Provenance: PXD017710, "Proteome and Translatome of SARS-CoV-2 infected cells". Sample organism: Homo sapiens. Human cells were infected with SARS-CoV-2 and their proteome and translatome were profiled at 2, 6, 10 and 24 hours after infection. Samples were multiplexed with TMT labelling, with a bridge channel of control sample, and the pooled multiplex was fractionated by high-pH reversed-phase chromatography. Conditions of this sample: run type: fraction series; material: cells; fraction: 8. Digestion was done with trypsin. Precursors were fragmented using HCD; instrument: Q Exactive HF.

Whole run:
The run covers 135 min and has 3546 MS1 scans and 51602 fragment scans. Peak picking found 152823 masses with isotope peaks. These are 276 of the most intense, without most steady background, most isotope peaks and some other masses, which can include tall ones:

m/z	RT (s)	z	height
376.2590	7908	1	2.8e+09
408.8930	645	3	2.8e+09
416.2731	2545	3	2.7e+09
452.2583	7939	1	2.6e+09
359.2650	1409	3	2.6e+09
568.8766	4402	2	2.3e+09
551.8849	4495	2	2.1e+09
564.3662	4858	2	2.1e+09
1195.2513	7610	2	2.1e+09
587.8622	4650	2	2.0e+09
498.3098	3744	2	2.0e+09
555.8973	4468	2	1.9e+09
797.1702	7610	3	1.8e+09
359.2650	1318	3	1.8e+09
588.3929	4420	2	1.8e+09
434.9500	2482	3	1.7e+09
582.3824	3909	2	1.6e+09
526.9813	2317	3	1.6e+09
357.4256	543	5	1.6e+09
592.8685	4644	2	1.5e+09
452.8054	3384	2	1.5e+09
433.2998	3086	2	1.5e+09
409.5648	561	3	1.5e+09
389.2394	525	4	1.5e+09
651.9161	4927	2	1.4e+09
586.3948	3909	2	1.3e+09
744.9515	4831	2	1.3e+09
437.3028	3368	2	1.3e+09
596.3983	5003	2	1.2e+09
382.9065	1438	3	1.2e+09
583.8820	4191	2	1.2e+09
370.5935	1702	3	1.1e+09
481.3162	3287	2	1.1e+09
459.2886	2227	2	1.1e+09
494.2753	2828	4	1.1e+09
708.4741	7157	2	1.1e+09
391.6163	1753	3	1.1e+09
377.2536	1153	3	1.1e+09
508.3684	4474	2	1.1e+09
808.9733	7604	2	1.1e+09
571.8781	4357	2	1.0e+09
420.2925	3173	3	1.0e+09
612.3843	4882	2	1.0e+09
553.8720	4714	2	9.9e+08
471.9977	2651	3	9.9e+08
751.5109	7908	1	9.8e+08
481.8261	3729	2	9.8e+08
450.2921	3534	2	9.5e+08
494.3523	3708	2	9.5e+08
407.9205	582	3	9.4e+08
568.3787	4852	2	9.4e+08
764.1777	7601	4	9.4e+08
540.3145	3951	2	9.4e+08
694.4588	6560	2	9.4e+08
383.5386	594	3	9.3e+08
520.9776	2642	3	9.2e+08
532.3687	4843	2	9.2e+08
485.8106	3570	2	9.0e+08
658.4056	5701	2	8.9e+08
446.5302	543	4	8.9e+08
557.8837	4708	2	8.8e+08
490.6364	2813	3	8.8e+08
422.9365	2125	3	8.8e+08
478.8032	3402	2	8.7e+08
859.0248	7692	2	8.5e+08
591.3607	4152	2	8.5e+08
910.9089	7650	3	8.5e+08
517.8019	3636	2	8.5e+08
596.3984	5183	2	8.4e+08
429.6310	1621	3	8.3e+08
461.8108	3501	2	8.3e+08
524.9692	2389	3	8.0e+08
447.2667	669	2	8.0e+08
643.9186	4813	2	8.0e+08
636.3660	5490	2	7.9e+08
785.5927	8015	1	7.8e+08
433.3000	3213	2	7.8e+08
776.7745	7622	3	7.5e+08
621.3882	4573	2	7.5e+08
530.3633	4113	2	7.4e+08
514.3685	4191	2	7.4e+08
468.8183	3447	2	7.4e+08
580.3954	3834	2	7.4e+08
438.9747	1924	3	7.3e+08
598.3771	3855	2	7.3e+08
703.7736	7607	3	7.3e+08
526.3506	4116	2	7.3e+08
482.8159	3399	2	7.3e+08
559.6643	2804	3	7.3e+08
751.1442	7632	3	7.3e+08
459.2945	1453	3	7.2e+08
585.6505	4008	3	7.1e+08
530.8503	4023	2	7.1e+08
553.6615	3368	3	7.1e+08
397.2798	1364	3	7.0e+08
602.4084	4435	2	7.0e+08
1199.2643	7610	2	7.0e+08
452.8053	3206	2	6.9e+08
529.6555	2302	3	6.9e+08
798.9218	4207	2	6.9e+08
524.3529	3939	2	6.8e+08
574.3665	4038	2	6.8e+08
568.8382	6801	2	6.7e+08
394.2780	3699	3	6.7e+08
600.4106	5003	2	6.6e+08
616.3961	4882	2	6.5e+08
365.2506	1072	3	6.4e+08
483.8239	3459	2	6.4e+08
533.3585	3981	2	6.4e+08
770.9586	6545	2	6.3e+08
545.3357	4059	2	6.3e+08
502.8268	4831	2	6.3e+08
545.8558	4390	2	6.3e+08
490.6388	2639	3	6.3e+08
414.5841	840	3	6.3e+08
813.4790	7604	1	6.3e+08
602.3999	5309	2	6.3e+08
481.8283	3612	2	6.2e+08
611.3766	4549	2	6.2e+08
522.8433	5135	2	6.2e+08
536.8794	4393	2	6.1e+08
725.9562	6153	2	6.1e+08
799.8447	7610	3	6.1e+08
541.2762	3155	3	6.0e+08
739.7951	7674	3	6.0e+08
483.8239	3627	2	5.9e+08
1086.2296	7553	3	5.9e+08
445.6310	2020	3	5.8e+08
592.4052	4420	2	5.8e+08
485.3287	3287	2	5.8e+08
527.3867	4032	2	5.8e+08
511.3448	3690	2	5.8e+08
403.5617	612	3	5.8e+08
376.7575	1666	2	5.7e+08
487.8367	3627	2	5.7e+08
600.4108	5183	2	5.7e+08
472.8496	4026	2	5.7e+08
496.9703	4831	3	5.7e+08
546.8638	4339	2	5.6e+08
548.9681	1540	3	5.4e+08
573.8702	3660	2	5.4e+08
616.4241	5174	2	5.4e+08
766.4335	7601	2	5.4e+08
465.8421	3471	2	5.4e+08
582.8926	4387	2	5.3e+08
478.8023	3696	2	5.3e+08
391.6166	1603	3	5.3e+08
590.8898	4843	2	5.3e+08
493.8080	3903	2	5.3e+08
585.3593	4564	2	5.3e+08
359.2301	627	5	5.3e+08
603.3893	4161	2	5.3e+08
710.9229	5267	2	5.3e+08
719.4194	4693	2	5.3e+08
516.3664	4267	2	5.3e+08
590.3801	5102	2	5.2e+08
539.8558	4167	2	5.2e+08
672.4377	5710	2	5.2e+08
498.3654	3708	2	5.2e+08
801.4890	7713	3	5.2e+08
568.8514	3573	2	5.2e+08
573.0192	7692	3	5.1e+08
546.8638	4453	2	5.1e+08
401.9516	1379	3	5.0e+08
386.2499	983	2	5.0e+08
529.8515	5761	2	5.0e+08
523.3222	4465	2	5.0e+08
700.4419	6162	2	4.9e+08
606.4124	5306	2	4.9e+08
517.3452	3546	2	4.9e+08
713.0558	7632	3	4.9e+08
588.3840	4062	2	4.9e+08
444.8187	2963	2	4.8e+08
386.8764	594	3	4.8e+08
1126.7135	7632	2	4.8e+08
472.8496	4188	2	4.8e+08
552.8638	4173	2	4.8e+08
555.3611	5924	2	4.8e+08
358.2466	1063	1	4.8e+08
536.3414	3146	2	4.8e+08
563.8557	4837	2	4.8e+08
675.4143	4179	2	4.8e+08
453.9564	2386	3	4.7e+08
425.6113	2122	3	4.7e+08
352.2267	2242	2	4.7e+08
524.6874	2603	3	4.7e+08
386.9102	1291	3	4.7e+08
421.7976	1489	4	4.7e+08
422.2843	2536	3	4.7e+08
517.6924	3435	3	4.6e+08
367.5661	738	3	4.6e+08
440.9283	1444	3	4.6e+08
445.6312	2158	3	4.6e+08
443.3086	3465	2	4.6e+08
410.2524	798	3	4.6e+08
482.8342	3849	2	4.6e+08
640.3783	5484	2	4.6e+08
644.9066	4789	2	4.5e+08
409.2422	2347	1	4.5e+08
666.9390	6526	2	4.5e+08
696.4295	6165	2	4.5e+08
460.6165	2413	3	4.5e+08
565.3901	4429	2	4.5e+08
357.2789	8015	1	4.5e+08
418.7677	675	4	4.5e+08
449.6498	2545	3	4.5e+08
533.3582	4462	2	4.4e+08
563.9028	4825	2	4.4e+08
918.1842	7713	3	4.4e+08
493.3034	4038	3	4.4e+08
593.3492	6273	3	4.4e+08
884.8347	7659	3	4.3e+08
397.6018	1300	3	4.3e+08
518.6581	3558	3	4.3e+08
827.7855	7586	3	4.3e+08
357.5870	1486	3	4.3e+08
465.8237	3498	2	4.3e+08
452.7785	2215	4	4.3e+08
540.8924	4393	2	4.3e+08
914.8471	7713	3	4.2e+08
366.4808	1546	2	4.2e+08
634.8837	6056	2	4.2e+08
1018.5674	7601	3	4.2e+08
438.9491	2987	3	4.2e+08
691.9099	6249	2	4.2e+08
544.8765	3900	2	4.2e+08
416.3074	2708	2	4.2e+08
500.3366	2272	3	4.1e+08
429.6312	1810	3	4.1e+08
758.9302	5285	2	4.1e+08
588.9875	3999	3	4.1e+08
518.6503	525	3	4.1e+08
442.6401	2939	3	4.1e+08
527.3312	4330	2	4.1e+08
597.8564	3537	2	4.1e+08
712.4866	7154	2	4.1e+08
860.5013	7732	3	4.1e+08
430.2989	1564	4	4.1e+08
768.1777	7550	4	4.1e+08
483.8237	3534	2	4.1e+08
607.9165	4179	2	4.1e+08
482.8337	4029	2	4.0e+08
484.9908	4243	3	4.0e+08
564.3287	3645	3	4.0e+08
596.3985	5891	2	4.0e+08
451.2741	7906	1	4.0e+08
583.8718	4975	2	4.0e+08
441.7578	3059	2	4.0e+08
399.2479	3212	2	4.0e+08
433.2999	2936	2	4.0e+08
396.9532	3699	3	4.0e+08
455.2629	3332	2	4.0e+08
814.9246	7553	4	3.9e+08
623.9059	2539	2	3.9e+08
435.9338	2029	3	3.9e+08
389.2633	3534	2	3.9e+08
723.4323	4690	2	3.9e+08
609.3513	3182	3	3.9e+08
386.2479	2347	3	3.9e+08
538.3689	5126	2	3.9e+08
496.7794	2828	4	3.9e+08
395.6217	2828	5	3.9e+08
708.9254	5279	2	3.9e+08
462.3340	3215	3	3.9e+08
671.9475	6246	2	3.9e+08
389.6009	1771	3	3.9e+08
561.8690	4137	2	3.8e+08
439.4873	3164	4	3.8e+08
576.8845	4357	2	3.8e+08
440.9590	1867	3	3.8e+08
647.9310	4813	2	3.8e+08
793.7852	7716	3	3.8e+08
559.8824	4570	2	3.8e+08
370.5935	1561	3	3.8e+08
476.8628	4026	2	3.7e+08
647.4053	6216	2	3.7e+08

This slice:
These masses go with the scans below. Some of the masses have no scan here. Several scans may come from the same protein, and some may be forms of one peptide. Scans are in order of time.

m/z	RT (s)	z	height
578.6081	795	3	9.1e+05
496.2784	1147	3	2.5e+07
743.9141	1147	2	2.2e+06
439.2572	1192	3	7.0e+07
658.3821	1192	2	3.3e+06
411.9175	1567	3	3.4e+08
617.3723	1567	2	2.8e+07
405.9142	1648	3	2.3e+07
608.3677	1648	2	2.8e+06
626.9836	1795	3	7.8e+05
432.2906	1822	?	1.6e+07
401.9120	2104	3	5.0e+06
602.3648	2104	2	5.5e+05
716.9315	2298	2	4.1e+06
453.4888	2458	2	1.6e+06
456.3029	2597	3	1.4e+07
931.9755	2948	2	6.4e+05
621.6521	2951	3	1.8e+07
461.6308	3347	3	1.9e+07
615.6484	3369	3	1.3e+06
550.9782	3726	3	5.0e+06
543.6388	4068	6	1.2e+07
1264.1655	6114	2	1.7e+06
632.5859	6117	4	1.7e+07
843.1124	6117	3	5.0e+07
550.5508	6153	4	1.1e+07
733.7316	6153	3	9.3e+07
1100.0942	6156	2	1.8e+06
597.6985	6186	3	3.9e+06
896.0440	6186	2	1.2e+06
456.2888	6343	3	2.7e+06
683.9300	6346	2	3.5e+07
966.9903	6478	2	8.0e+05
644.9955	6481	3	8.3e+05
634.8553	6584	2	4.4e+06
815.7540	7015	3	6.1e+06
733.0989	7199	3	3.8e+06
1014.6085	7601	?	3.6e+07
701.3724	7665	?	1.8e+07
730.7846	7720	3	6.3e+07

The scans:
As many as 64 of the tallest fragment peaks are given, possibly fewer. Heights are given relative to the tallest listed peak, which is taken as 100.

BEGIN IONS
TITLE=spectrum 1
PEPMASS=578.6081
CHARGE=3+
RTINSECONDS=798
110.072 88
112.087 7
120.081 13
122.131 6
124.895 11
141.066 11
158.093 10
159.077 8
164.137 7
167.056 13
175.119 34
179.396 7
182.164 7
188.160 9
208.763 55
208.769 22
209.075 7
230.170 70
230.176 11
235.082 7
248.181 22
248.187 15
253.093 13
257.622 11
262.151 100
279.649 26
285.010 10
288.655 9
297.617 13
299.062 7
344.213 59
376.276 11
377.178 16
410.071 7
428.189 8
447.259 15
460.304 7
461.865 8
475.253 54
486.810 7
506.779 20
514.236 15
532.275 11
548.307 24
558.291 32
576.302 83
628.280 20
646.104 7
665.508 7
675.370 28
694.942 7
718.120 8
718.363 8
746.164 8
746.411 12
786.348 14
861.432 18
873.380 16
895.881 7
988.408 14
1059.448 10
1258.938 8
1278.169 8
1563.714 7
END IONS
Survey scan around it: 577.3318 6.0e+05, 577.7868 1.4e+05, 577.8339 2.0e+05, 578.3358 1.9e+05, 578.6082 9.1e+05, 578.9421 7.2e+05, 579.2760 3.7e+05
Ion assignments:
- y1, 175.119
- y2, 262.151
- y3, 377.178
- y4, 514.236
- y4++, 257.622
- y5, 628.280
- y7, 786.348
- y8, 873.380
- y9, 988.408
- y10, 1059.448
- b1, 344.213
- b2, 475.253
- b3, 576.302
- b4, 675.370
- b5, 746.411
- b6, 861.432
- y1-NH3, 158.093
- y8-H2O++, 428.189
- b3-H2O, 558.291
- a2, 447.259
- a3, 548.307
- internal-GT-H2O, 141.066
- internal-GT, 159.077
- internal-HD, 253.093
- H immonium, 110.072
- R-NH3 immonium, 112.087
- tag ion, 230.170
Best hit: [TMT6plex]-NMTVADSGTNHDSR
Estimated confidence: near certain
From: Periplakin (PPL, O60437)

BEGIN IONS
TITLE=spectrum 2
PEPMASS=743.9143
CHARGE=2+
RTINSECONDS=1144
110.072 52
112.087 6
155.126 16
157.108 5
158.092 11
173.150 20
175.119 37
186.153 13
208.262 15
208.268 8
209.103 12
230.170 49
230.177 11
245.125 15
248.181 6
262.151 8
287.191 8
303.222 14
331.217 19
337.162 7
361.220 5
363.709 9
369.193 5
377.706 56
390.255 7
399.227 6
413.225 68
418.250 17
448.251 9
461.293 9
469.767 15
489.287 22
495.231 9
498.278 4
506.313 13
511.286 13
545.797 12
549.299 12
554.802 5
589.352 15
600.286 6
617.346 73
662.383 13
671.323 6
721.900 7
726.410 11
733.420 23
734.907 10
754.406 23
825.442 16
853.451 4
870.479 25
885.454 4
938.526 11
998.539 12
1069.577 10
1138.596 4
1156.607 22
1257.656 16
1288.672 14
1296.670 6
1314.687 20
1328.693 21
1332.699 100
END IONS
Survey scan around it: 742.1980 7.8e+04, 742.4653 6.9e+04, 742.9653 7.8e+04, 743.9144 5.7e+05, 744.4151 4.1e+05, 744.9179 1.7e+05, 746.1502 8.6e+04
Ion assignments:
- y1, 175.119
- y2, 262.151
- y3, 361.220
- y4, 448.251
- y5, 549.299
- y6, 662.383
- y7, 733.420
- y8, 870.479
- y9, 998.539
- y10, 1069.577
- y11, 1156.607
- b1, 331.217
- b2, 418.250
- b3, 489.287
- b4, 617.346
- b5, 754.406
- b6, 825.442
- b6++, 413.225
- b7, 938.526
- b7++, 469.767
- y1-H2O, 157.108
- y1-NH3, 158.092
- y2-NH3, 245.125
- y8-NH3, 853.451
- y11-H2O, 1138.596
- b8-H2O++, 511.286
- b9-H2O++, 554.802
- a1, 303.222
- a2, 390.255
- a3, 461.293
- a4, 589.352
- a5, 726.410
- prec-H2O++, 734.907
- internal-HA, 209.103
- internal-AQH, 337.162
- H immonium, 110.072
- R-NH3 immonium, 112.087
- tag ion, 230.170
Best hit: [TMT6plex]-TSAQHALTSVSR
Estimated confidence: near certain
From: C-X-C chemokine receptor type 4 (CXCR4, P61073)

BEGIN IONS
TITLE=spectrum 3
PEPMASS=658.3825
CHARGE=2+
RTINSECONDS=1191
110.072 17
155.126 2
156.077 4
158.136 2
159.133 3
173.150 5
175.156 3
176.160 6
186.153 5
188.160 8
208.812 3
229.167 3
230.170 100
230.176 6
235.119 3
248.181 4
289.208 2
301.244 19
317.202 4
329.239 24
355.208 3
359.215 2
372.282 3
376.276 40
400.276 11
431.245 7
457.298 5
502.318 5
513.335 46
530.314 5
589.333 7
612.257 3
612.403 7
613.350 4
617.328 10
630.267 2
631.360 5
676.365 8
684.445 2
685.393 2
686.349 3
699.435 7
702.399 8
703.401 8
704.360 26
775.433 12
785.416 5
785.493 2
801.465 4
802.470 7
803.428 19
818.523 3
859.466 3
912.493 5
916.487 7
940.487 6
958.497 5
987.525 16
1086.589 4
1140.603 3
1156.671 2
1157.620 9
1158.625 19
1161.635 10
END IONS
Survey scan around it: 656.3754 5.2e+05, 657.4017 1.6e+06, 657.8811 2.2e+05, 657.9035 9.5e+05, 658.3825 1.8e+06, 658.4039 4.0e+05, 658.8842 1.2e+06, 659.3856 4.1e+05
Ion assignments:
- y1, 376.276
- y2, 513.335
- y3, 612.403
- y4, 699.435
- y5, 859.466
- y6, 916.487
- y7, 987.525
- b1, 329.239
- b2, 400.276
- b3, 457.298
- b4, 617.328
- b5, 704.360
- b6, 803.428
- b7, 940.487
- b5-H2O, 686.349
- b6-H2O, 785.416
- a1, 301.244
- a2, 372.282
- a4, 589.333
- a5, 676.365
- a6, 775.433
- a7, 912.493
- H immonium, 110.072
- tag ion, 230.170
Best hit: [TMT6plex]-VAGC[Carbamidomethyl]SVHK[TMT6plex]
Estimated confidence: near certain
From: RNA-binding protein Raly (RALY, Q9UKM9)

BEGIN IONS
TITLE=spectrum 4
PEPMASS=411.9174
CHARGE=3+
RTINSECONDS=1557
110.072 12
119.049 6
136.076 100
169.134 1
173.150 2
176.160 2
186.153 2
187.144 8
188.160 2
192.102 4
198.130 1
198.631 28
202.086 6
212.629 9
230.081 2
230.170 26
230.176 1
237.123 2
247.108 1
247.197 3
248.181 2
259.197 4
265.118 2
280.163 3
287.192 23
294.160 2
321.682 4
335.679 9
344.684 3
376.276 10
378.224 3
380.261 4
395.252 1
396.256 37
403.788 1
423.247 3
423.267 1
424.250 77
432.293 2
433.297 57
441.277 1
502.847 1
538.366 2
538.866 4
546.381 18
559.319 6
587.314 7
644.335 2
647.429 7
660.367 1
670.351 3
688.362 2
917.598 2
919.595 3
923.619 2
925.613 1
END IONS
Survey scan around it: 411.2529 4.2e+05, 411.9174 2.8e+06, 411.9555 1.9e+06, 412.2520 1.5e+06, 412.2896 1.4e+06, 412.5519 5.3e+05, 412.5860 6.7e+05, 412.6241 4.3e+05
Ion assignments:
- y1, 376.276
- y2, 433.297
- y3, 546.381
- y4, 647.429
- b1, 287.192
- b2, 424.250
- b2++, 212.629
- b3, 587.314
- b3++, 294.160
- b4, 688.362
- b4++, 344.684
- b4-H2O, 670.351
- b4-H2O++, 335.679
- a1, 259.197
- a2, 396.256
- a3, 559.319
- a4, 660.367
- internal-YT-CO, 237.123
- internal-YT-H2O, 247.108
- internal-YT, 265.118
- H immonium, 110.072
- Y immonium, 136.076
- tag ion, 230.170
Best hit: [TMT6plex]-GHYTIGK[TMT6plex]
Estimated confidence: near certain
From: Tubulin alpha-1B chain (TUBA1B, P68363) (or a close relative)

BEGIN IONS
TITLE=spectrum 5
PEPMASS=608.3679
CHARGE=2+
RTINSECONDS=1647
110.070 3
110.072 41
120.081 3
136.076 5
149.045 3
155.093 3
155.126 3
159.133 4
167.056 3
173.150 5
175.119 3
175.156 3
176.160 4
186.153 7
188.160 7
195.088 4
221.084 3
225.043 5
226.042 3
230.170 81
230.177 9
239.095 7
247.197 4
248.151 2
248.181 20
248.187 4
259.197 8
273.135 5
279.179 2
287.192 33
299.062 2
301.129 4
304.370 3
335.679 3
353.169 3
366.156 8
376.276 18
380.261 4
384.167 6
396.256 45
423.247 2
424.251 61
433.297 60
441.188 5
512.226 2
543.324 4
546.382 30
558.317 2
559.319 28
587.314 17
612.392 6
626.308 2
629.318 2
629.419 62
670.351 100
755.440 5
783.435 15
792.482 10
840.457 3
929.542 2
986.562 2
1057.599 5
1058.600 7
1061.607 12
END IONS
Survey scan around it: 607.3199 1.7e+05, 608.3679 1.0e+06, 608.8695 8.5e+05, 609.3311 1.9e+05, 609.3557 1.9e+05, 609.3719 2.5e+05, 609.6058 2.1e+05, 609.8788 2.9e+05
Compared with scan 4, this peptide measures about 18.01 Da lighter. The peaks in common include that scan's b1, b2, b3, y1, y2 and y3. Shifted by that mass, divided by the ion's charge: that scan's b4 to 670.351, b4++ to 335.679, y4 to 629.419.
Ion assignments:
- y1, 376.276
- y2, 433.297
- y3, 546.382
- y4, 629.419
- y5, 792.482
- y6, 929.542
- b1, 287.192
- b2, 424.251
- b3, 587.314
- b4, 670.351
- b4++, 335.679
- b5, 783.435
- b6, 840.457
- y4-NH3, 612.392
- a1, 259.197
- a2, 396.256
- a3, 559.319
- a5, 755.440
- internal-HY-CO, 273.135
- internal-HY, 301.129
- internal-HYT[Dehydrated]-H2O, 366.156
- internal-HYT[Dehydrated], 384.167
- H immonium, 110.072
- Y immonium, 136.076
- tag ion, 230.170
Best hit: [TMT6plex]-GHYT[Dehydrated]IGK[TMT6plex]
Estimated confidence: very likely
From: Tubulin alpha-1B chain (TUBA1B, P68363) (or a close relative)

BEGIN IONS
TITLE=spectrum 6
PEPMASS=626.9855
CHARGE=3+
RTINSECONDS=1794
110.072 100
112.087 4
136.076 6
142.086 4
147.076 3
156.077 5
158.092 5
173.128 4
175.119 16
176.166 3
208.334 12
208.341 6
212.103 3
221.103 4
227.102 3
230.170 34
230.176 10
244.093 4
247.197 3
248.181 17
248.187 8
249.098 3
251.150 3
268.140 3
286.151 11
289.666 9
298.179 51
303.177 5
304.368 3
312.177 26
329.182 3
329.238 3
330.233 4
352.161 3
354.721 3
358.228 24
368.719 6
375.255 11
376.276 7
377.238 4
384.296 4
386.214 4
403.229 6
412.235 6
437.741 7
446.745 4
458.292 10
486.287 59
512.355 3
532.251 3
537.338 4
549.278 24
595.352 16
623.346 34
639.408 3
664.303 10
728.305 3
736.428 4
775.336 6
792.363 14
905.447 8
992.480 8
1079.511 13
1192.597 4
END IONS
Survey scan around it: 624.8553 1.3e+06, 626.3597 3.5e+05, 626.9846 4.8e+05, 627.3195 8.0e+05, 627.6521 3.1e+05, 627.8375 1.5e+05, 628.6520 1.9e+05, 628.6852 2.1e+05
Ion assignments:
- y1, 175.119
- y2, 303.177
- y5, 728.305
- b1, 358.228
- b2, 486.287
- b3, 623.346
- b3++, 312.177
- b4, 736.428
- b4++, 368.719
- b5++, 412.235
- y1-NH3, 158.092
- y2-NH3, 286.151
- y3-CH4SO, 386.214
- y4-CH4SO, 549.278
- y5-CH4SO, 664.303
- y6-CH4SO, 792.363
- y7-CH4SO, 905.447
- y8-CH4SO, 992.480
- y9-CH4SO, 1079.511
- y10-CH4SO, 1192.597
- b5-H2O++, 403.229
- b6-H2O++, 446.745
- a1, 330.233
- a2, 458.292
- a3, 595.352
- internal-QD, 244.093
- internal-HL, 251.150
- internal-SLQ, 329.182
- H immonium, 110.072
- R-NH3 immonium, 112.087
- Y immonium, 136.076
- tag ion, 230.170
Best hit: [TMT6plex]-QQHLSSLQDYM[Oxidation]QR
Estimated confidence: near certain
From: Periplakin (PPL, O60437)

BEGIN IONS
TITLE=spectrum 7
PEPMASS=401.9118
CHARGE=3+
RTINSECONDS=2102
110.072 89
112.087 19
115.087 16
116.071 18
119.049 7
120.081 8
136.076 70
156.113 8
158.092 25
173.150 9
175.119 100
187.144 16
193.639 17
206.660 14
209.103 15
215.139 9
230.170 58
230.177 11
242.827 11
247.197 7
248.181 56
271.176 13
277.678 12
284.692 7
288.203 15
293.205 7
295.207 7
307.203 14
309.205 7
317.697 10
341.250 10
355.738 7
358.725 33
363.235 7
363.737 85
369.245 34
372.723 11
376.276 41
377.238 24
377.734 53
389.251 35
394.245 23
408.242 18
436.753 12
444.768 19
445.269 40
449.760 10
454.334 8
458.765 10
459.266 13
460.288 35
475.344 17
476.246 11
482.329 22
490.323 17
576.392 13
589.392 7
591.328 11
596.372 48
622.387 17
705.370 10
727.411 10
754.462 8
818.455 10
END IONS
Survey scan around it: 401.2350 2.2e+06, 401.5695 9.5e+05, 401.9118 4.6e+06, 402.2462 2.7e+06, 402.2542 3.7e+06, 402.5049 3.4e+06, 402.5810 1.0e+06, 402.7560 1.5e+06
Ion assignments:
- y1, 175.119
- y2, 288.203
- y3, 389.251
- y4, 460.288
- y5, 591.328
- y6, 705.370
- y7, 818.455
- b1++, 193.639
- b3++, 307.203
- b4++, 372.723
- b5++, 408.242
- b6++, 458.765
- y1-NH3, 158.092
- y2-NH3, 271.176
- b2-NH3, 482.329
- b3-NH3, 596.372
- b4-NH3, 727.411
- b6-H2O++, 449.760
- R-NH3 immonium, 112.087
- tag ion, 230.170
Best hit: [TMT6plex]-RLNMATLR
Estimated confidence: near certain
From: ATP-dependent RNA helicase A (DHX9, Q08211)

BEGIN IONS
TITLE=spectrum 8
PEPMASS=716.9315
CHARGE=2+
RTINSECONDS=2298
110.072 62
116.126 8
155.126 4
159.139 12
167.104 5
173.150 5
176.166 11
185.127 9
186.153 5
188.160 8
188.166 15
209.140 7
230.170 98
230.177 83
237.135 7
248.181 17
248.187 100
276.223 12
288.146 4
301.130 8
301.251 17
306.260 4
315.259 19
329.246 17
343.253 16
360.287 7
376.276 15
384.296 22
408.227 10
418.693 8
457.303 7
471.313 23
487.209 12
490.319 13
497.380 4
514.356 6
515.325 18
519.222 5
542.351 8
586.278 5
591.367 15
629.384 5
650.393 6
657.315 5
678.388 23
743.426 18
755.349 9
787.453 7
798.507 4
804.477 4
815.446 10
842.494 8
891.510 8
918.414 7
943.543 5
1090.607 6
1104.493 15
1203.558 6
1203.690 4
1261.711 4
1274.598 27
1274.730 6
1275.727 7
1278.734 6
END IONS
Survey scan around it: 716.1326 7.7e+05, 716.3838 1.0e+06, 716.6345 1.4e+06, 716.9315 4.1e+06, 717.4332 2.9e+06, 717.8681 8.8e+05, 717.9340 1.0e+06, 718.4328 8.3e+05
Ion assignments:
- y1, 376.276
- y2, 490.319
- y3, 591.367
- y5, 804.477
- y6, 891.510
- y8, 1090.607
- b1, 343.253
- b2, 471.313
- b3, 542.351
- b4, 629.384
- b5, 743.426
- b6, 842.494
- b7, 943.543
- y5-NH3, 787.453
- a1, 315.259
- a3, 514.356
- tag ion, 230.170
Best hit: [TMT6plex]-LQASNVTNK[TMT6plex]
Estimated confidence: near certain
From: RNA-binding protein Raly (RALY, Q9UKM9)

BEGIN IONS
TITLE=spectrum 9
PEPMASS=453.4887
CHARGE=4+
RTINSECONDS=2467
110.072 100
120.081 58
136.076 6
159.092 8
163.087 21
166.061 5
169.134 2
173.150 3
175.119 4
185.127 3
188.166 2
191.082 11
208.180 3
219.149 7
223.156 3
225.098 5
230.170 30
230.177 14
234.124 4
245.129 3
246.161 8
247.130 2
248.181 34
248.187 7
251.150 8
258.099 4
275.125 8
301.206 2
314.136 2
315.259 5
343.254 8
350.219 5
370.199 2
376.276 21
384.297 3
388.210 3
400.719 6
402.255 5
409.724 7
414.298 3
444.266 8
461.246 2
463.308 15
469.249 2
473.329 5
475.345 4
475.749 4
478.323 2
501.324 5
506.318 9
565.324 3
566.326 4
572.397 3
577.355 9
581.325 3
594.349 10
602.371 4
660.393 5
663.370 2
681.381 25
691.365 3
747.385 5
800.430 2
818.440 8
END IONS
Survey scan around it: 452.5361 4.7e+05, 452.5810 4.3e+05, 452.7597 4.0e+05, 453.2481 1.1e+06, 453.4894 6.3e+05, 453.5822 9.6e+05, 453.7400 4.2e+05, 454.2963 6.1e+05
Ion assignments: none made
Best hit: unassigned

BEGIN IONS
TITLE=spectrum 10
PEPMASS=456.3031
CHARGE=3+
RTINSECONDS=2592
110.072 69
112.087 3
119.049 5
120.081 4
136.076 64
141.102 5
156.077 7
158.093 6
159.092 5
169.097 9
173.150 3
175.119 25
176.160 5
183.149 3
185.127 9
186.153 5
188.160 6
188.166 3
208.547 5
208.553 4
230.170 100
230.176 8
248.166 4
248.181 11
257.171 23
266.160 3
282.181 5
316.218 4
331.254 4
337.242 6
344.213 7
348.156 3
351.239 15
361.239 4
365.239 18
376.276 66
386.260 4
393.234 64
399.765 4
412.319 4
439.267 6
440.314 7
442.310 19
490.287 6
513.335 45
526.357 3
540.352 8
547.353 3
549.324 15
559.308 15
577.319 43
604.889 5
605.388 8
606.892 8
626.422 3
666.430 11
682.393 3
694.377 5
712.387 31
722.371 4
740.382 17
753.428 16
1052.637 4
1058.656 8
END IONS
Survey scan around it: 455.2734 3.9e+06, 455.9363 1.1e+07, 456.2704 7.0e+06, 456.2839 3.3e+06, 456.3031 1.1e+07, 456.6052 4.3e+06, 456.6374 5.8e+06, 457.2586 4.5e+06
Ion assignments:
- y1, 175.119
- y6, 666.430
- b1, 344.213
- b2++, 351.239
- b3++, 399.765
- b6++, 540.352
- y1-NH3, 158.093
- y4-NH3, 439.267
- a1, 316.218
- R-NH3 immonium, 112.087
- tag ion, 230.170
Best hit: [TMT6plex]-NK[TMT6plex]PIPALR
Estimated confidence: very likely
From: La-related protein 7 (LARP7, Q4G0J3)

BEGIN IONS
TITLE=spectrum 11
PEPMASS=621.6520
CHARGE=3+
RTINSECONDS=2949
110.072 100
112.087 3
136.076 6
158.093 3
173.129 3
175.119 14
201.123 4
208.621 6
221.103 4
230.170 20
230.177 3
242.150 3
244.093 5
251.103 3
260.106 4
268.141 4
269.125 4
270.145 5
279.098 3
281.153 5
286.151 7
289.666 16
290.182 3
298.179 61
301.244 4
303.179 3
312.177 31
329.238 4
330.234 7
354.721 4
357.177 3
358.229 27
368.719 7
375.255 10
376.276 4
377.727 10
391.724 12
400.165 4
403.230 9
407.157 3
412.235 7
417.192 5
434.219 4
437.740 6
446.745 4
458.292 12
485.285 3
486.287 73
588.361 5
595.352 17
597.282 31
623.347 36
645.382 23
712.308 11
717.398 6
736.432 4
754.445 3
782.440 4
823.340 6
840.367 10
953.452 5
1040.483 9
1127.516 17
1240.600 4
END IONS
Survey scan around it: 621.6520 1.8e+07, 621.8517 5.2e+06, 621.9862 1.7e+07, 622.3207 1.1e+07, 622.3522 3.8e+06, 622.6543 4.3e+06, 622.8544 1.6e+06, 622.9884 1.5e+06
Compared with scan 6, this peptide measures about 16.00 Da lighter. Recurring here: scan 6's b2, b3, b3++, b4, b4++, b5++, y1 and y2. Moved by the same mass: scan 6's y5 to 712.308.
Ion assignments:
- y1, 175.119
- y2, 303.179
- y3, 434.219
- y4, 597.282
- y5, 712.308
- y6, 840.367
- y7, 953.452
- y8, 1040.483
- y9, 1127.516
- y10, 1240.600
- b1, 358.229
- b2, 486.287
- b3, 623.347
- b3++, 312.177
- b4, 736.432
- b4++, 368.719
- b5++, 412.235
- y1-NH3, 158.093
- y2-NH3, 286.151
- y3-NH3, 417.192
- y6-NH3, 823.340
- b5-H2O++, 403.230
- b6-H2O++, 446.745
- a1, 330.234
- a2, 458.292
- a3, 595.352
- internal-LS-CO, 173.129
- internal-LS, 201.123
- internal-LQ, 242.150
- internal-QD, 244.093
- internal-DY-CO, 251.103
- internal-MQ, 260.106
- internal-DY, 279.098
- internal-LQD, 357.177
- internal-QDY, 407.157
- H immonium, 110.072
- R-NH3 immonium, 112.087
- Y immonium, 136.076
- tag ion, 230.170
Best hit: [TMT6plex]-QQHLSSLQDYMQR
Estimated confidence: near certain
From: Periplakin (PPL, O60437)

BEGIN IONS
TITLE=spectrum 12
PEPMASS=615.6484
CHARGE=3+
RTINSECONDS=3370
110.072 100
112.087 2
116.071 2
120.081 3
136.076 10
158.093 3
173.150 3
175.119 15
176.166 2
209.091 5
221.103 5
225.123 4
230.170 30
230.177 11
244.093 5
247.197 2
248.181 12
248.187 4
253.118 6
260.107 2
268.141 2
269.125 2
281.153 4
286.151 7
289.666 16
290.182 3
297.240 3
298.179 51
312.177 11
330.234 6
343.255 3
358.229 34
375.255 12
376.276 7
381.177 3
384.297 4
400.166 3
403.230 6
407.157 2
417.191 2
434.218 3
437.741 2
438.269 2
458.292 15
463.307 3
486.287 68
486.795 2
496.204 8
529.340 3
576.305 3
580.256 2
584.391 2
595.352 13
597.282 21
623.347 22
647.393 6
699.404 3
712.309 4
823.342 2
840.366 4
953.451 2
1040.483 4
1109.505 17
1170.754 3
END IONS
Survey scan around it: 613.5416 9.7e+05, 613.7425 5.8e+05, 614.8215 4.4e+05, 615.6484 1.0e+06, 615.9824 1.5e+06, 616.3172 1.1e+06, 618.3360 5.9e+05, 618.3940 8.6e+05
Against scan 11, the neutral mass is about 18.01 Da lighter. Shared peaks include scan 11's b3++, y1, y3, y4, y5, y6, y7 and y8. Moved by the same mass, divided by the ion's charge: scan 11's b5++ to 403.230, y9 to 1109.505.
Ion assignments:
- y1, 175.119
- y3, 434.218
- y4, 597.282
- y5, 712.309
- y6, 840.366
- y7, 953.451
- y8, 1040.483
- y9, 1109.505
- b1, 358.229
- b2, 486.287
- b3, 623.347
- b3++, 312.177
- b5++, 403.230
- y1-NH3, 158.093
- y2-NH3, 286.151
- y3-NH3, 417.191
- y4-NH3, 580.256
- y6-NH3, 823.342
- b6-H2O++, 437.741
- a1, 330.234
- a2, 458.292
- a3, 595.352
- internal-QD, 244.093
- internal-MQ, 260.107
- internal-QDY, 407.157
- H immonium, 110.072
- R-NH3 immonium, 112.087
- Y immonium, 136.076
- tag ion, 230.170
Best hit: [TMT6plex]-QQHLS[Dehydrated]SLQDYMQR
Estimated confidence: very likely
From: Periplakin (PPL, O60437)

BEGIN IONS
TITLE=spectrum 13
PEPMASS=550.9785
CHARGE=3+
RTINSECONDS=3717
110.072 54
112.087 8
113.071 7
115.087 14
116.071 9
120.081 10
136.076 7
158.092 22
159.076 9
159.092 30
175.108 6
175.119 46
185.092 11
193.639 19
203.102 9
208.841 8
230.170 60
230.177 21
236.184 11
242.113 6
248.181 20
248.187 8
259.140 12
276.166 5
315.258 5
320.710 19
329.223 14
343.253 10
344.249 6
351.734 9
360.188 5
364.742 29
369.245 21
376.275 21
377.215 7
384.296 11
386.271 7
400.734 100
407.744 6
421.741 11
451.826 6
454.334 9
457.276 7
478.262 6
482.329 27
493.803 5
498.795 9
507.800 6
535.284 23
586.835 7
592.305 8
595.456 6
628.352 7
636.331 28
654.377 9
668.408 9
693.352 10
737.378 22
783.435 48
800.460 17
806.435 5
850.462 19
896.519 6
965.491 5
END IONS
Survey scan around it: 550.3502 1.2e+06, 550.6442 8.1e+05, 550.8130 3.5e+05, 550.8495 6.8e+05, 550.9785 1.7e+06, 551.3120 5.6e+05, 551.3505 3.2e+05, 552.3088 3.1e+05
Ion assignments: none made
Best hit: unassigned

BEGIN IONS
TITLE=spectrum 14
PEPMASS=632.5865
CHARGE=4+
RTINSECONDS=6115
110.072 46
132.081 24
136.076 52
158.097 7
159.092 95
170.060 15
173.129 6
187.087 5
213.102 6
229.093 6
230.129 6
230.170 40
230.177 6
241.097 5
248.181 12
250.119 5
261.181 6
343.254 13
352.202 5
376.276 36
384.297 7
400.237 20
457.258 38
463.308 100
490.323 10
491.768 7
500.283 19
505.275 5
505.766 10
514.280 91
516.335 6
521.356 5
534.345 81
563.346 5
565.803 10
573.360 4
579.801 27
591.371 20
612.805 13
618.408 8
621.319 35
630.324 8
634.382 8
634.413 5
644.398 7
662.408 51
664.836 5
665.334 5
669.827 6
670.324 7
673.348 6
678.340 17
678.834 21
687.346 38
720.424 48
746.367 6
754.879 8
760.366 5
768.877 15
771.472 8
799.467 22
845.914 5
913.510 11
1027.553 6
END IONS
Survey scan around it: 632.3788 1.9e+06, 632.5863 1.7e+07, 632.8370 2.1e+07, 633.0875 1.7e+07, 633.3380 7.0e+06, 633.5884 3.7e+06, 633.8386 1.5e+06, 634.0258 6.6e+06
Ion assignments:
- y1, 376.276
- y2, 463.308
- y3, 534.345
- y4, 720.424
- b1, 343.254
- b2, 490.323
- b3, 591.371
- b4, 662.408
- b5, 799.467
- b5++, 400.237
- b6, 913.510
- b6++, 457.258
- b7, 1027.553
- b7++, 514.280
- b8++, 579.801
- b9++, 630.324
- b10++, 687.346
- b11++, 768.877
- y3-H2O, 516.335
- y4-NH3++, 352.202
- b3-H2O, 573.360
- b4-H2O, 644.398
- b7-H2O++, 505.275
- b7-NH3++, 505.766
- b9-H2O++, 621.319
- b10-H2O++, 678.340
- b10-NH3++, 678.834
- b11-NH3++, 760.366
- b13-H2O++, 845.914
- a4, 634.413
- a5, 771.472
- internal-NN, 229.093
- H immonium, 110.072
- Y immonium, 136.076
- W immonium, 159.092
- tag ion, 230.170
Best hit: [TMT6plex]-LFTAHNNMTNYATVWASK[TMT6plex]
Estimated confidence: near certain
From: ATP-dependent RNA helicase A (DHX9, Q08211)

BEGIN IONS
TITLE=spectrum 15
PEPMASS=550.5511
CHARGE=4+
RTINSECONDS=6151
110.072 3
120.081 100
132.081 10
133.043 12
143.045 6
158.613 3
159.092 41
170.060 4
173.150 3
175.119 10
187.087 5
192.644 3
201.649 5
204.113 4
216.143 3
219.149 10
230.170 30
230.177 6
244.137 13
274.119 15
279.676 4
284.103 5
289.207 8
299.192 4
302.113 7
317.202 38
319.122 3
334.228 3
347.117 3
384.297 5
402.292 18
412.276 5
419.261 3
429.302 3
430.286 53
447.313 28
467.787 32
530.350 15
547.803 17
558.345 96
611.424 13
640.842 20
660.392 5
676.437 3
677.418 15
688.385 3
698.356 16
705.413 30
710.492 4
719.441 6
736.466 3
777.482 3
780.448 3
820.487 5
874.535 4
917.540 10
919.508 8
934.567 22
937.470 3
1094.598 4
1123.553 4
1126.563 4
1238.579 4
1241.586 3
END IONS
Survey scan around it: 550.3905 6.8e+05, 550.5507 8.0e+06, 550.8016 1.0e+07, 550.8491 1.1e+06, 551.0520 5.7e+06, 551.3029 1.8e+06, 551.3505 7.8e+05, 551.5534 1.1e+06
Ion assignments:
- y5, 736.466
- y6++, 419.261
- y7, 934.567
- y7++, 467.787
- y8, 1094.598
- y8++, 547.803
- y9++, 640.842
- y10++, 698.356
- b1, 317.202
- b2, 430.286
- b3, 558.345
- b4, 705.413
- b6, 919.508
- y5-NH3, 719.441
- y6-NH3, 820.487
- y7-NH3, 917.540
- b2-H2O, 412.276
- b4-NH3, 688.385
- a1, 289.207
- a2, 402.292
- a3, 530.350
- internal-DW-CO, 274.119
- internal-DW, 302.113
- internal-WC[Carbamidomethyl]-CO, 319.122
- internal-WC[Carbamidomethyl], 347.117
- F immonium, 120.081
- C(cam) immonium, 133.043
- W immonium, 159.092
- tag ion, 230.170
Best hit: [TMT6plex]-SIQFVDWC[Carbamidomethyl]PTGFK[TMT6plex]VG
Estimated confidence: very likely
From: Tubulin alpha-1B chain (TUBA1B, P68363) (or a close relative)

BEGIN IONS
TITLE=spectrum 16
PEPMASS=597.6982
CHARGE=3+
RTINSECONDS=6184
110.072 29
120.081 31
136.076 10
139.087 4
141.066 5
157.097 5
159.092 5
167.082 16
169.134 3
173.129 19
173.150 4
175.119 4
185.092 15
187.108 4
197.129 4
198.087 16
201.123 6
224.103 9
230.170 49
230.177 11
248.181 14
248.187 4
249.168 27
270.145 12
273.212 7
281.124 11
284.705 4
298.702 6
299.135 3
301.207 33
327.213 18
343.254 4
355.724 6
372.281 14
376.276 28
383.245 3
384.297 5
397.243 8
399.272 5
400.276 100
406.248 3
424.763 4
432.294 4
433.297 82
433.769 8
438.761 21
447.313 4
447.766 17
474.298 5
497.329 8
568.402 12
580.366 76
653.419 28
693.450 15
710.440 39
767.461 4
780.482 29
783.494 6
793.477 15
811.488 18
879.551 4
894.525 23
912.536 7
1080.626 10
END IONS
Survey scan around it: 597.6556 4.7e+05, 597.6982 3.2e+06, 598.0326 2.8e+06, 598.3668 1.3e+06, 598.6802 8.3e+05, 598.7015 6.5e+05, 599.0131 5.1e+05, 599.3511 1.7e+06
Ion assignments:
- y1, 376.276
- y2, 433.297
- y3, 580.366
- y4, 693.450
- y5, 780.482
- y6, 879.551
- b1, 301.207
- b2, 400.276
- b3, 497.329
- b5, 653.419
- b6, 710.440
- b7, 811.488
- b8, 912.536
- b7-H2O, 793.477
- b8-H2O, 894.525
- b10-H2O, 1080.626
- a1, 273.212
- a2, 372.281
- a7, 783.494
- internal-VG, 157.097
- internal-VP-CO, 169.134
- internal-TV-CO, 173.129
- internal-VS, 187.108
- internal-VP, 197.129
- internal-TV, 201.123
- F immonium, 120.081
- tag ion, 230.170
Best hit: [TMT6plex]-AVPVGGTTVSLFGK[TMT6plex]
Estimated confidence: near certain
From: Phosphatidylinositol 3-kinase catalytic subunit type 3 (PIK3C3, Q8NEB9)

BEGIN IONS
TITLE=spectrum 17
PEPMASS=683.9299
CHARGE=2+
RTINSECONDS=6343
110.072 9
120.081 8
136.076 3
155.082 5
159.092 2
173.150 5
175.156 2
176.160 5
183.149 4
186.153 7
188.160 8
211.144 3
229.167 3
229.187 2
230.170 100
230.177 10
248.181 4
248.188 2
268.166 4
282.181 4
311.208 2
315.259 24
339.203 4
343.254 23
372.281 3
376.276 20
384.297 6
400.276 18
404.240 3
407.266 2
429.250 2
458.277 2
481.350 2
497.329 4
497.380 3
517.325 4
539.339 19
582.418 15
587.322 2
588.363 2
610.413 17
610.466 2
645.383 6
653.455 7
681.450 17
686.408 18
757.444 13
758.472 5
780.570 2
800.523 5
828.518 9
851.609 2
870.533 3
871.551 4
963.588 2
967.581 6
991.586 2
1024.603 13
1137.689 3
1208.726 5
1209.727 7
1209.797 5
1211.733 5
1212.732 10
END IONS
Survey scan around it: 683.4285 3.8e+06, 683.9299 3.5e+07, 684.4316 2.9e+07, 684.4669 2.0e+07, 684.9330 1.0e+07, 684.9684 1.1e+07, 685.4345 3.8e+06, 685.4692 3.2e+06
Ion assignments:
- y1, 376.276
- y2, 539.339
- y3, 686.408
- y4, 757.444
- y5, 870.533
- y6, 967.581
- y7, 1024.603
- b1, 343.254
- b2, 400.276
- b3, 497.329
- b4, 610.413
- b5, 681.450
- b6, 828.518
- b7, 991.586
- a1, 315.259
- a2, 372.281
- a4, 582.418
- a5, 653.455
- a6, 800.523
- a7, 963.588
- internal-GP, 155.082
- internal-PL-CO, 183.149
- internal-PL, 211.144
- internal-GPL, 268.166
- internal-PLA, 282.181
- internal-GPLA, 339.203
- internal-PLAF, 429.250
- F immonium, 120.081
- Y immonium, 136.076
- tag ion, 230.170
Best hit: [TMT6plex]-LGPLAFYK[TMT6plex]
Estimated confidence: near certain
From: Mitochondrial dicarboxylate carrier (SLC25A10, Q9UBX3)

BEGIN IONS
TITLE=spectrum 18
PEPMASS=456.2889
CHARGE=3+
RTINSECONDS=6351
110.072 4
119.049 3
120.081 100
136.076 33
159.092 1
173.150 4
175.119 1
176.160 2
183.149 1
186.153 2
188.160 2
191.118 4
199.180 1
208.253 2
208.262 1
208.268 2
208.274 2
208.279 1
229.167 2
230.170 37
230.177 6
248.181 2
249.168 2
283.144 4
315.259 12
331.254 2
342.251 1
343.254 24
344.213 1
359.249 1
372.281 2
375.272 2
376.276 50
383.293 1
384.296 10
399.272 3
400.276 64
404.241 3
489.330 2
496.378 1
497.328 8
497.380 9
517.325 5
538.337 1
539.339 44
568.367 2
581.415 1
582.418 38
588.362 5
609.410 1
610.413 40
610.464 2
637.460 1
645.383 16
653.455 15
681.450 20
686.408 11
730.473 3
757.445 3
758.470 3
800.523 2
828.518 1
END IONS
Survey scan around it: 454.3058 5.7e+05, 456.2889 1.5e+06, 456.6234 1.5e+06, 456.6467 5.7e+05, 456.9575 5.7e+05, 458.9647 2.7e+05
Same neutral mass as scan 17, in a different charge state and at about the same time. Shared peaks include scan 17's b3, b4, b5, b6, y1, y2, y3 and y4.
Ion assignments:
- y1, 376.276
- y2, 539.339
- y3, 686.408
- y4, 757.445
- b1, 343.254
- b2, 400.276
- b3, 497.328
- b4, 610.413
- b5, 681.450
- b6, 828.518
- y1-NH3, 359.249
- a1, 315.259
- a2, 372.281
- a4, 582.418
- a5, 653.455
- a6, 800.523
- F immonium, 120.081
- Y immonium, 136.076
- tag ion, 230.170
Best hit: [TMT6plex]-LGPLAFYK[TMT6plex]
Estimated confidence: near certain
From: Mitochondrial dicarboxylate carrier (SLC25A10, Q9UBX3)

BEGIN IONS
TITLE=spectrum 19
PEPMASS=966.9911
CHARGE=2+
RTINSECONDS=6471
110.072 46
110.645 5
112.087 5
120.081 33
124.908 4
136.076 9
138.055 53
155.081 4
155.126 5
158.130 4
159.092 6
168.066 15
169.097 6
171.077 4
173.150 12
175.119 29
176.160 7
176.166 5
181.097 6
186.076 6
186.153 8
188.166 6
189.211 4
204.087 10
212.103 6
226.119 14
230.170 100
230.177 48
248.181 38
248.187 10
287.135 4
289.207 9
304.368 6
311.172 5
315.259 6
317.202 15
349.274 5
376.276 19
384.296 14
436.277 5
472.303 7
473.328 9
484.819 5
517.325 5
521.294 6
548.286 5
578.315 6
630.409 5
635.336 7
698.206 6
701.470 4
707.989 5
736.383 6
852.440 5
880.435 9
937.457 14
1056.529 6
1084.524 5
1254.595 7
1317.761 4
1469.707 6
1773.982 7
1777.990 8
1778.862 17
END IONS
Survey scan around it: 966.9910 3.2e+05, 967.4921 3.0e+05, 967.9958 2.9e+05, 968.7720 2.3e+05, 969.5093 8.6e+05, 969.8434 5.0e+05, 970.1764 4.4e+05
Ion assignments:
- y1, 175.119
- y4, 548.286
- y15, 1469.707
- b1, 317.202
- b3, 521.294
- b4, 578.315
- b5, 635.336
- b6, 736.383
- b8, 880.435
- b9, 937.457
- b10, 1084.524
- y2-NH3, 287.135
- b12-H2O, 1254.595
- a1, 289.207
- a2, 436.277
- a8, 852.440
- a10, 1056.529
- R-NH3 immonium, 112.087
- F immonium, 120.081
- tag ion, 230.170
Best hit: [TMT6plex]-SFGGGTGSGFTSLLMER
Estimated confidence: near certain
From: Tubulin alpha-1B chain (TUBA1B, P68363) (or a close relative)

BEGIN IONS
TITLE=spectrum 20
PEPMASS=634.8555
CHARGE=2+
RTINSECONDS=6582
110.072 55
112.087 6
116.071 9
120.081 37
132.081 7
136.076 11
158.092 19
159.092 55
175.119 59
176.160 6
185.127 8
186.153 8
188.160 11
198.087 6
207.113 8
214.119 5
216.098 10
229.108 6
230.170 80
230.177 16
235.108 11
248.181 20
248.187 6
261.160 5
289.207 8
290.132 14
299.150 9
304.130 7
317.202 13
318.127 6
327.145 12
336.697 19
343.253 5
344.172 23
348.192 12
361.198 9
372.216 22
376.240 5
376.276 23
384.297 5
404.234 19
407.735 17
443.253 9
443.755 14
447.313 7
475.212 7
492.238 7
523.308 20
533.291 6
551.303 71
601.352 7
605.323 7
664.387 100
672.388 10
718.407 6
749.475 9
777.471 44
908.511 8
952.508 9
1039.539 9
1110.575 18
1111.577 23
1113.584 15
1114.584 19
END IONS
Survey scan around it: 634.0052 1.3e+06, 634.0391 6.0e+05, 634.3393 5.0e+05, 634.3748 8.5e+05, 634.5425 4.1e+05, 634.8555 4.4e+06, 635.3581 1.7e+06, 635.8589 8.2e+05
Ion assignments:
- y1, 175.119
- y2, 361.198
- y3, 492.238
- y4, 605.323
- y5, 718.407
- y7, 952.508
- b1, 317.202
- b2, 404.234
- b3, 551.303
- b4, 664.387
- b5, 777.471
- b6, 908.511
- y1-NH3, 158.092
- y2-NH3, 344.172
- y3-NH3, 475.212
- b3-H2O, 533.291
- a1, 289.207
- a2, 376.240
- a3, 523.308
- a5, 749.475
- internal-SF-CO, 207.113
- internal-SF, 235.108
- internal-FL, 261.160
- internal-MW-CO, 290.132
- internal-MW, 318.127
- internal-SFL, 348.192
- R-NH3 immonium, 112.087
- F immonium, 120.081
- W immonium, 159.092
- tag ion, 230.170
Best hit: [TMT6plex]-SSFLIMWR
Estimated confidence: near certain
From: Vacuolar protein-sorting-associated protein 25 (VPS25, Q9BRG1)

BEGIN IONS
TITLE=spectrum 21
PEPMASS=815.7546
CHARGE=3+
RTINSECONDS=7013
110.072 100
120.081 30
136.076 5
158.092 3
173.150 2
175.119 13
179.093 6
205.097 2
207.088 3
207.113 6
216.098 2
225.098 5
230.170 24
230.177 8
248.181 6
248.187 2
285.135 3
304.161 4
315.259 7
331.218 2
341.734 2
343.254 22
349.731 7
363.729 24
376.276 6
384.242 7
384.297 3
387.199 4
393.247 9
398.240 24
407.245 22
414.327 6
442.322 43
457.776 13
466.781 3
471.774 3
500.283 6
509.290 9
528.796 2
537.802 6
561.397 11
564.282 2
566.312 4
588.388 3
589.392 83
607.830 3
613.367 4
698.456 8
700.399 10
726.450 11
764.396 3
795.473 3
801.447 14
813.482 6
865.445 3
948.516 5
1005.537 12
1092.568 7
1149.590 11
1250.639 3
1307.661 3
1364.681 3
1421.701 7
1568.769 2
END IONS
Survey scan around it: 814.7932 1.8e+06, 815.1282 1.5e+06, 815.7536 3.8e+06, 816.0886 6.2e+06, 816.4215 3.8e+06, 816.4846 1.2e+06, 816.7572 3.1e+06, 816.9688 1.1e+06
Ion assignments:
- y1, 175.119
- y2, 304.161
- y4, 564.282
- y6, 764.396
- y7, 865.445
- b1, 343.254
- b2, 442.322
- b3, 589.392
- b4, 726.450
- b4++, 363.729
- b5, 813.482
- b5++, 407.245
- b7++, 509.290
- b8++, 537.802
- b9++, 566.312
- y1-NH3, 158.092
- y3-CH4SO, 387.199
- y5-CH4SO, 613.367
- y6-CH4SO, 700.399
- y7-CH4SO, 801.447
- y8-CH4SO, 948.516
- y9-CH4SO, 1005.537
- y10-CH4SO, 1092.568
- y11-CH4SO, 1149.590
- y12-CH4SO, 1250.639
- y13-CH4SO, 1307.661
- y14-CH4SO, 1364.681
- y15-CH4SO, 1421.701
- y16-CH4SO, 1568.769
- b5-H2O, 795.473
- b5-H2O++, 398.240
- b6-H2O++, 471.774
- b7-H2O++, 500.283
- b8-H2O++, 528.796
- b10-H2O++, 607.830
- a1, 315.259
- a2, 414.327
- a3, 561.397
- a4, 698.456
- internal-FG, 205.097
- internal-HS-H2O, 207.088
- internal-GGT, 216.098
- internal-HS, 225.098
- internal-FH, 285.135
- H immonium, 110.072
- F immonium, 120.081
- tag ion, 230.170
Best hit: [TMT6plex]-LVFHSFGGGTGSGFTSLLM[Oxidation]ER
Estimated confidence: near certain
From: Tubulin alpha-1B chain (TUBA1B, P68363) (or a close relative)

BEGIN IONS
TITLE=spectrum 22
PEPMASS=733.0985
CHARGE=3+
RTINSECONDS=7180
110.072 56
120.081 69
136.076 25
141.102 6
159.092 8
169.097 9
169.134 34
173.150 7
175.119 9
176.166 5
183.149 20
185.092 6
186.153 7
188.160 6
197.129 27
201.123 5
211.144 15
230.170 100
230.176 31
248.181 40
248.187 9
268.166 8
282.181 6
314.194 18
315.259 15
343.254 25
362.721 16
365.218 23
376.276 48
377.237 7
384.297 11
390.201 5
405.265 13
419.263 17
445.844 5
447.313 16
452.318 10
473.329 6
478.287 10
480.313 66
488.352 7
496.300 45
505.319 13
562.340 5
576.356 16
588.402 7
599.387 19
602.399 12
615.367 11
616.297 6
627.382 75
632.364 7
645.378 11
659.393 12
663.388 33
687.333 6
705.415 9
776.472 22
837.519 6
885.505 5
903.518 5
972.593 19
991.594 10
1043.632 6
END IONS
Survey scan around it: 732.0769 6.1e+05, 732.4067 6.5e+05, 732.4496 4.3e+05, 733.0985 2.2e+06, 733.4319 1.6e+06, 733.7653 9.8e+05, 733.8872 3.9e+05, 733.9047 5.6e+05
Ion assignments:
- y1, 376.276
- y2, 505.319
- y3, 576.356
- y4, 663.388
- y5, 776.472
- y7, 972.593
- y8, 1043.632
- b1, 343.254
- b2, 480.313
- b3, 627.382
- b3++, 314.194
- b4++, 362.721
- b5, 837.519
- b5++, 419.263
- b7, 991.594
- b7++, 496.300
- y4-H2O, 645.378
- y7-NH3++, 478.287
- a1, 315.259
- a2, 452.318
- a3, 599.387
- internal-AP-CO, 141.102
- internal-AP, 169.097
- internal-PV-CO, 169.134
- internal-PL-CO, 183.149
- internal-PV, 197.129
- internal-IS, 201.123
- internal-PL, 211.144
- internal-LAT[Dehydrated], 268.166
- internal-PLA, 282.181
- internal-PLAT[Dehydrated], 365.218
- H immonium, 110.072
- F immonium, 120.081
- Y immonium, 136.076
- tag ion, 230.170
Best hit: [TMT6plex]-IHFPLAT[Dehydrated]YAPVISAEK[TMT6plex]
Estimated confidence: likely
From: Tubulin alpha-1B chain (TUBA1B, P68363) (or a close relative), if the peptide is right

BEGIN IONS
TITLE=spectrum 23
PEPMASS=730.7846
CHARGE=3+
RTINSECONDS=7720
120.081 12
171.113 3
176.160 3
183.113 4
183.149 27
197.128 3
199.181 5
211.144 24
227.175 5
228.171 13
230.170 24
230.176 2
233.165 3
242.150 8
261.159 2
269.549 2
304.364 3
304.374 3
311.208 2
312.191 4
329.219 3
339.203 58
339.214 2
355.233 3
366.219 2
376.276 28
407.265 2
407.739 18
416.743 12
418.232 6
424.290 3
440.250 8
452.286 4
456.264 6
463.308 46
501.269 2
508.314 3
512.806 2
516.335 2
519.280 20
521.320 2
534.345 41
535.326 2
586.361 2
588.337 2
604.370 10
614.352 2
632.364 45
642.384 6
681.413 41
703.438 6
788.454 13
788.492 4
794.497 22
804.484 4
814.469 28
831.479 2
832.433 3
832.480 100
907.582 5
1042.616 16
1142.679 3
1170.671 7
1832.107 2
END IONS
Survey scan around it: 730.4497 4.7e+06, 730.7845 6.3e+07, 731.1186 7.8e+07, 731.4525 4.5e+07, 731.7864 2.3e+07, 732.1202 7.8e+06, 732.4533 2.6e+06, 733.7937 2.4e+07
Ion assignments:
- y1, 376.276
- y2, 463.308
- y3, 534.345
- y4, 681.413
- y5, 794.497
- y6, 907.582
- b2, 418.232
- b3, 519.280
- b4, 632.364
- b6, 832.480
- b8, 1042.616
- b9, 1170.671
- y3-H2O, 516.335
- b3-H2O, 501.269
- b4-H2O, 614.352
- b6-H2O, 814.469
- a4, 604.370
- a6, 804.484
- a9, 1142.679
- internal-PL-CO, 183.149
- internal-LL-CO, 199.181
- internal-PL, 211.144
- internal-LL, 227.175
- internal-LF-CO, 233.165
- internal-LQ, 242.150
- internal-LF, 261.159
- internal-TPL, 312.191
- internal-PLQ, 339.203
- internal-LQL, 355.233
- internal-TPLQ, 440.250
- internal-PLQL, 452.286
- F immonium, 120.081
- tag ion, 230.170
Best hit: [TMT6plex]-GMTLVTPLQLLLFASK[TMT6plex]
Estimated confidence: near certain
From: ATP-dependent RNA helicase A (DHX9, Q08211)

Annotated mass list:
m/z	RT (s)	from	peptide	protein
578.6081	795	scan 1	[TMT6plex]-NMTVADSGTNHDSR	PPL
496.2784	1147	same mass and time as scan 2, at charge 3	[TMT6plex]-TSAQHALTSVSR	CXCR4
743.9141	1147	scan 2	[TMT6plex]-TSAQHALTSVSR	CXCR4
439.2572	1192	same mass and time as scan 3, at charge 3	[TMT6plex]-VAGC[Carbamidomethyl]SVHK[TMT6plex]	RALY
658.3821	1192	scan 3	[TMT6plex]-VAGC[Carbamidomethyl]SVHK[TMT6plex]	RALY
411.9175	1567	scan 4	[TMT6plex]-GHYTIGK[TMT6plex]	TUBA1B (or a close relative)
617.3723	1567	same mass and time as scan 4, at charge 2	[TMT6plex]-GHYTIGK[TMT6plex]	TUBA1B (or a close relative)
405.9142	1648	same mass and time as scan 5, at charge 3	[TMT6plex]-GHYT[Dehydrated]IGK[TMT6plex]	TUBA1B (or a close relative)
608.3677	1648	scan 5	[TMT6plex]-GHYT[Dehydrated]IGK[TMT6plex]	TUBA1B (or a close relative)
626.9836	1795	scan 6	[TMT6plex]-QQHLSSLQDYM[Oxidation]QR	PPL
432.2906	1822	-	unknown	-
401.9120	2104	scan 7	[TMT6plex]-RLNMATLR	DHX9
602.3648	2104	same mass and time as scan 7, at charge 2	[TMT6plex]-RLNMATLR	DHX9
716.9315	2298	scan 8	[TMT6plex]-LQASNVTNK[TMT6plex]	RALY
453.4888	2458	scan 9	unknown	-
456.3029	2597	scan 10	[TMT6plex]-NK[TMT6plex]PIPALR	LARP7
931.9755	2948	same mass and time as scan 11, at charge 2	[TMT6plex]-QQHLSSLQDYMQR	PPL
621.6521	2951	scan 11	[TMT6plex]-QQHLSSLQDYMQR	PPL
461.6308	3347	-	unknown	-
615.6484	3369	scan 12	[TMT6plex]-QQHLS[Dehydrated]SLQDYMQR	PPL
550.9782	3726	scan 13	unknown	-
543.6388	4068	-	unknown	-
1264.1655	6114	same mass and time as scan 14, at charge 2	[TMT6plex]-LFTAHNNMTNYATVWASK[TMT6plex]	DHX9
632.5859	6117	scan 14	[TMT6plex]-LFTAHNNMTNYATVWASK[TMT6plex]	DHX9
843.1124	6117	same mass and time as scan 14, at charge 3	[TMT6plex]-LFTAHNNMTNYATVWASK[TMT6plex]	DHX9
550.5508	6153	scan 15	[TMT6plex]-SIQFVDWC[Carbamidomethyl]PTGFK[TMT6plex]VG	TUBA1B (or a close relative)
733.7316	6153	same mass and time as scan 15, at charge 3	[TMT6plex]-SIQFVDWC[Carbamidomethyl]PTGFK[TMT6plex]VG	TUBA1B (or a close relative)
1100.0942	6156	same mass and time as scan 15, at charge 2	[TMT6plex]-SIQFVDWC[Carbamidomethyl]PTGFK[TMT6plex]VG	TUBA1B (or a close relative)
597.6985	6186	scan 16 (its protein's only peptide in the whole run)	[TMT6plex]-AVPVGGTTVSLFGK[TMT6plex]	PIK3C3 (rests on one peptide)
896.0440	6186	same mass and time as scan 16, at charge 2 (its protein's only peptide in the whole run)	[TMT6plex]-AVPVGGTTVSLFGK[TMT6plex]	PIK3C3 (rests on one peptide)
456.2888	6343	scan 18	[TMT6plex]-LGPLAFYK[TMT6plex]	SLC25A10
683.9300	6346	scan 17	[TMT6plex]-LGPLAFYK[TMT6plex]	SLC25A10
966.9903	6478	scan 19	[TMT6plex]-SFGGGTGSGFTSLLMER	TUBA1B (or a close relative)
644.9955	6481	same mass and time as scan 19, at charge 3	[TMT6plex]-SFGGGTGSGFTSLLMER	TUBA1B (or a close relative)
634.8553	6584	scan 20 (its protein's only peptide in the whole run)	[TMT6plex]-SSFLIMWR	VPS25 (rests on one peptide)
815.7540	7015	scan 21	[TMT6plex]-LVFHSFGGGTGSGFTSLLM[Oxidation]ER	TUBA1B (or a close relative)
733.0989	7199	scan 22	[TMT6plex]-IHFPLAT[Dehydrated]YAPVISAEK[TMT6plex] (uncertain)	TUBA1B (or a close relative), if the peptide is right
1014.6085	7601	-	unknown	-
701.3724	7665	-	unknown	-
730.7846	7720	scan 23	[TMT6plex]-GMTLVTPLQLLLFASK[TMT6plex]	DHX9

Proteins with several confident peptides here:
- Scans 1, 6, 11 and 12: 2 peptides of Periplakin (PPL, O60437). These scans cover residues 209-221 and 1598-1611 of its 1756 residues.
- Scans 3 and 8: 2 peptides of RNA-binding protein Raly (RALY, Q9UKM9). These scans cover residues 5-13 and 48-55 of its 306 residues.
- Scans 4, 5, 15, 19 and 21: 4 peptides of Tubulin alpha-1B chain (TUBA1B, P68363). These scans cover residues 106-112, 136-156 and 340-354 of its 451 residues. Each could also come from a close relative. Scan 22 may belong here too.
- Scans 7, 14 and 23: 3 peptides of ATP-dependent RNA helicase A (DHX9, Q08211). These scans cover residues 738-755, 944-951 and 1058-1073 of its 1270 residues.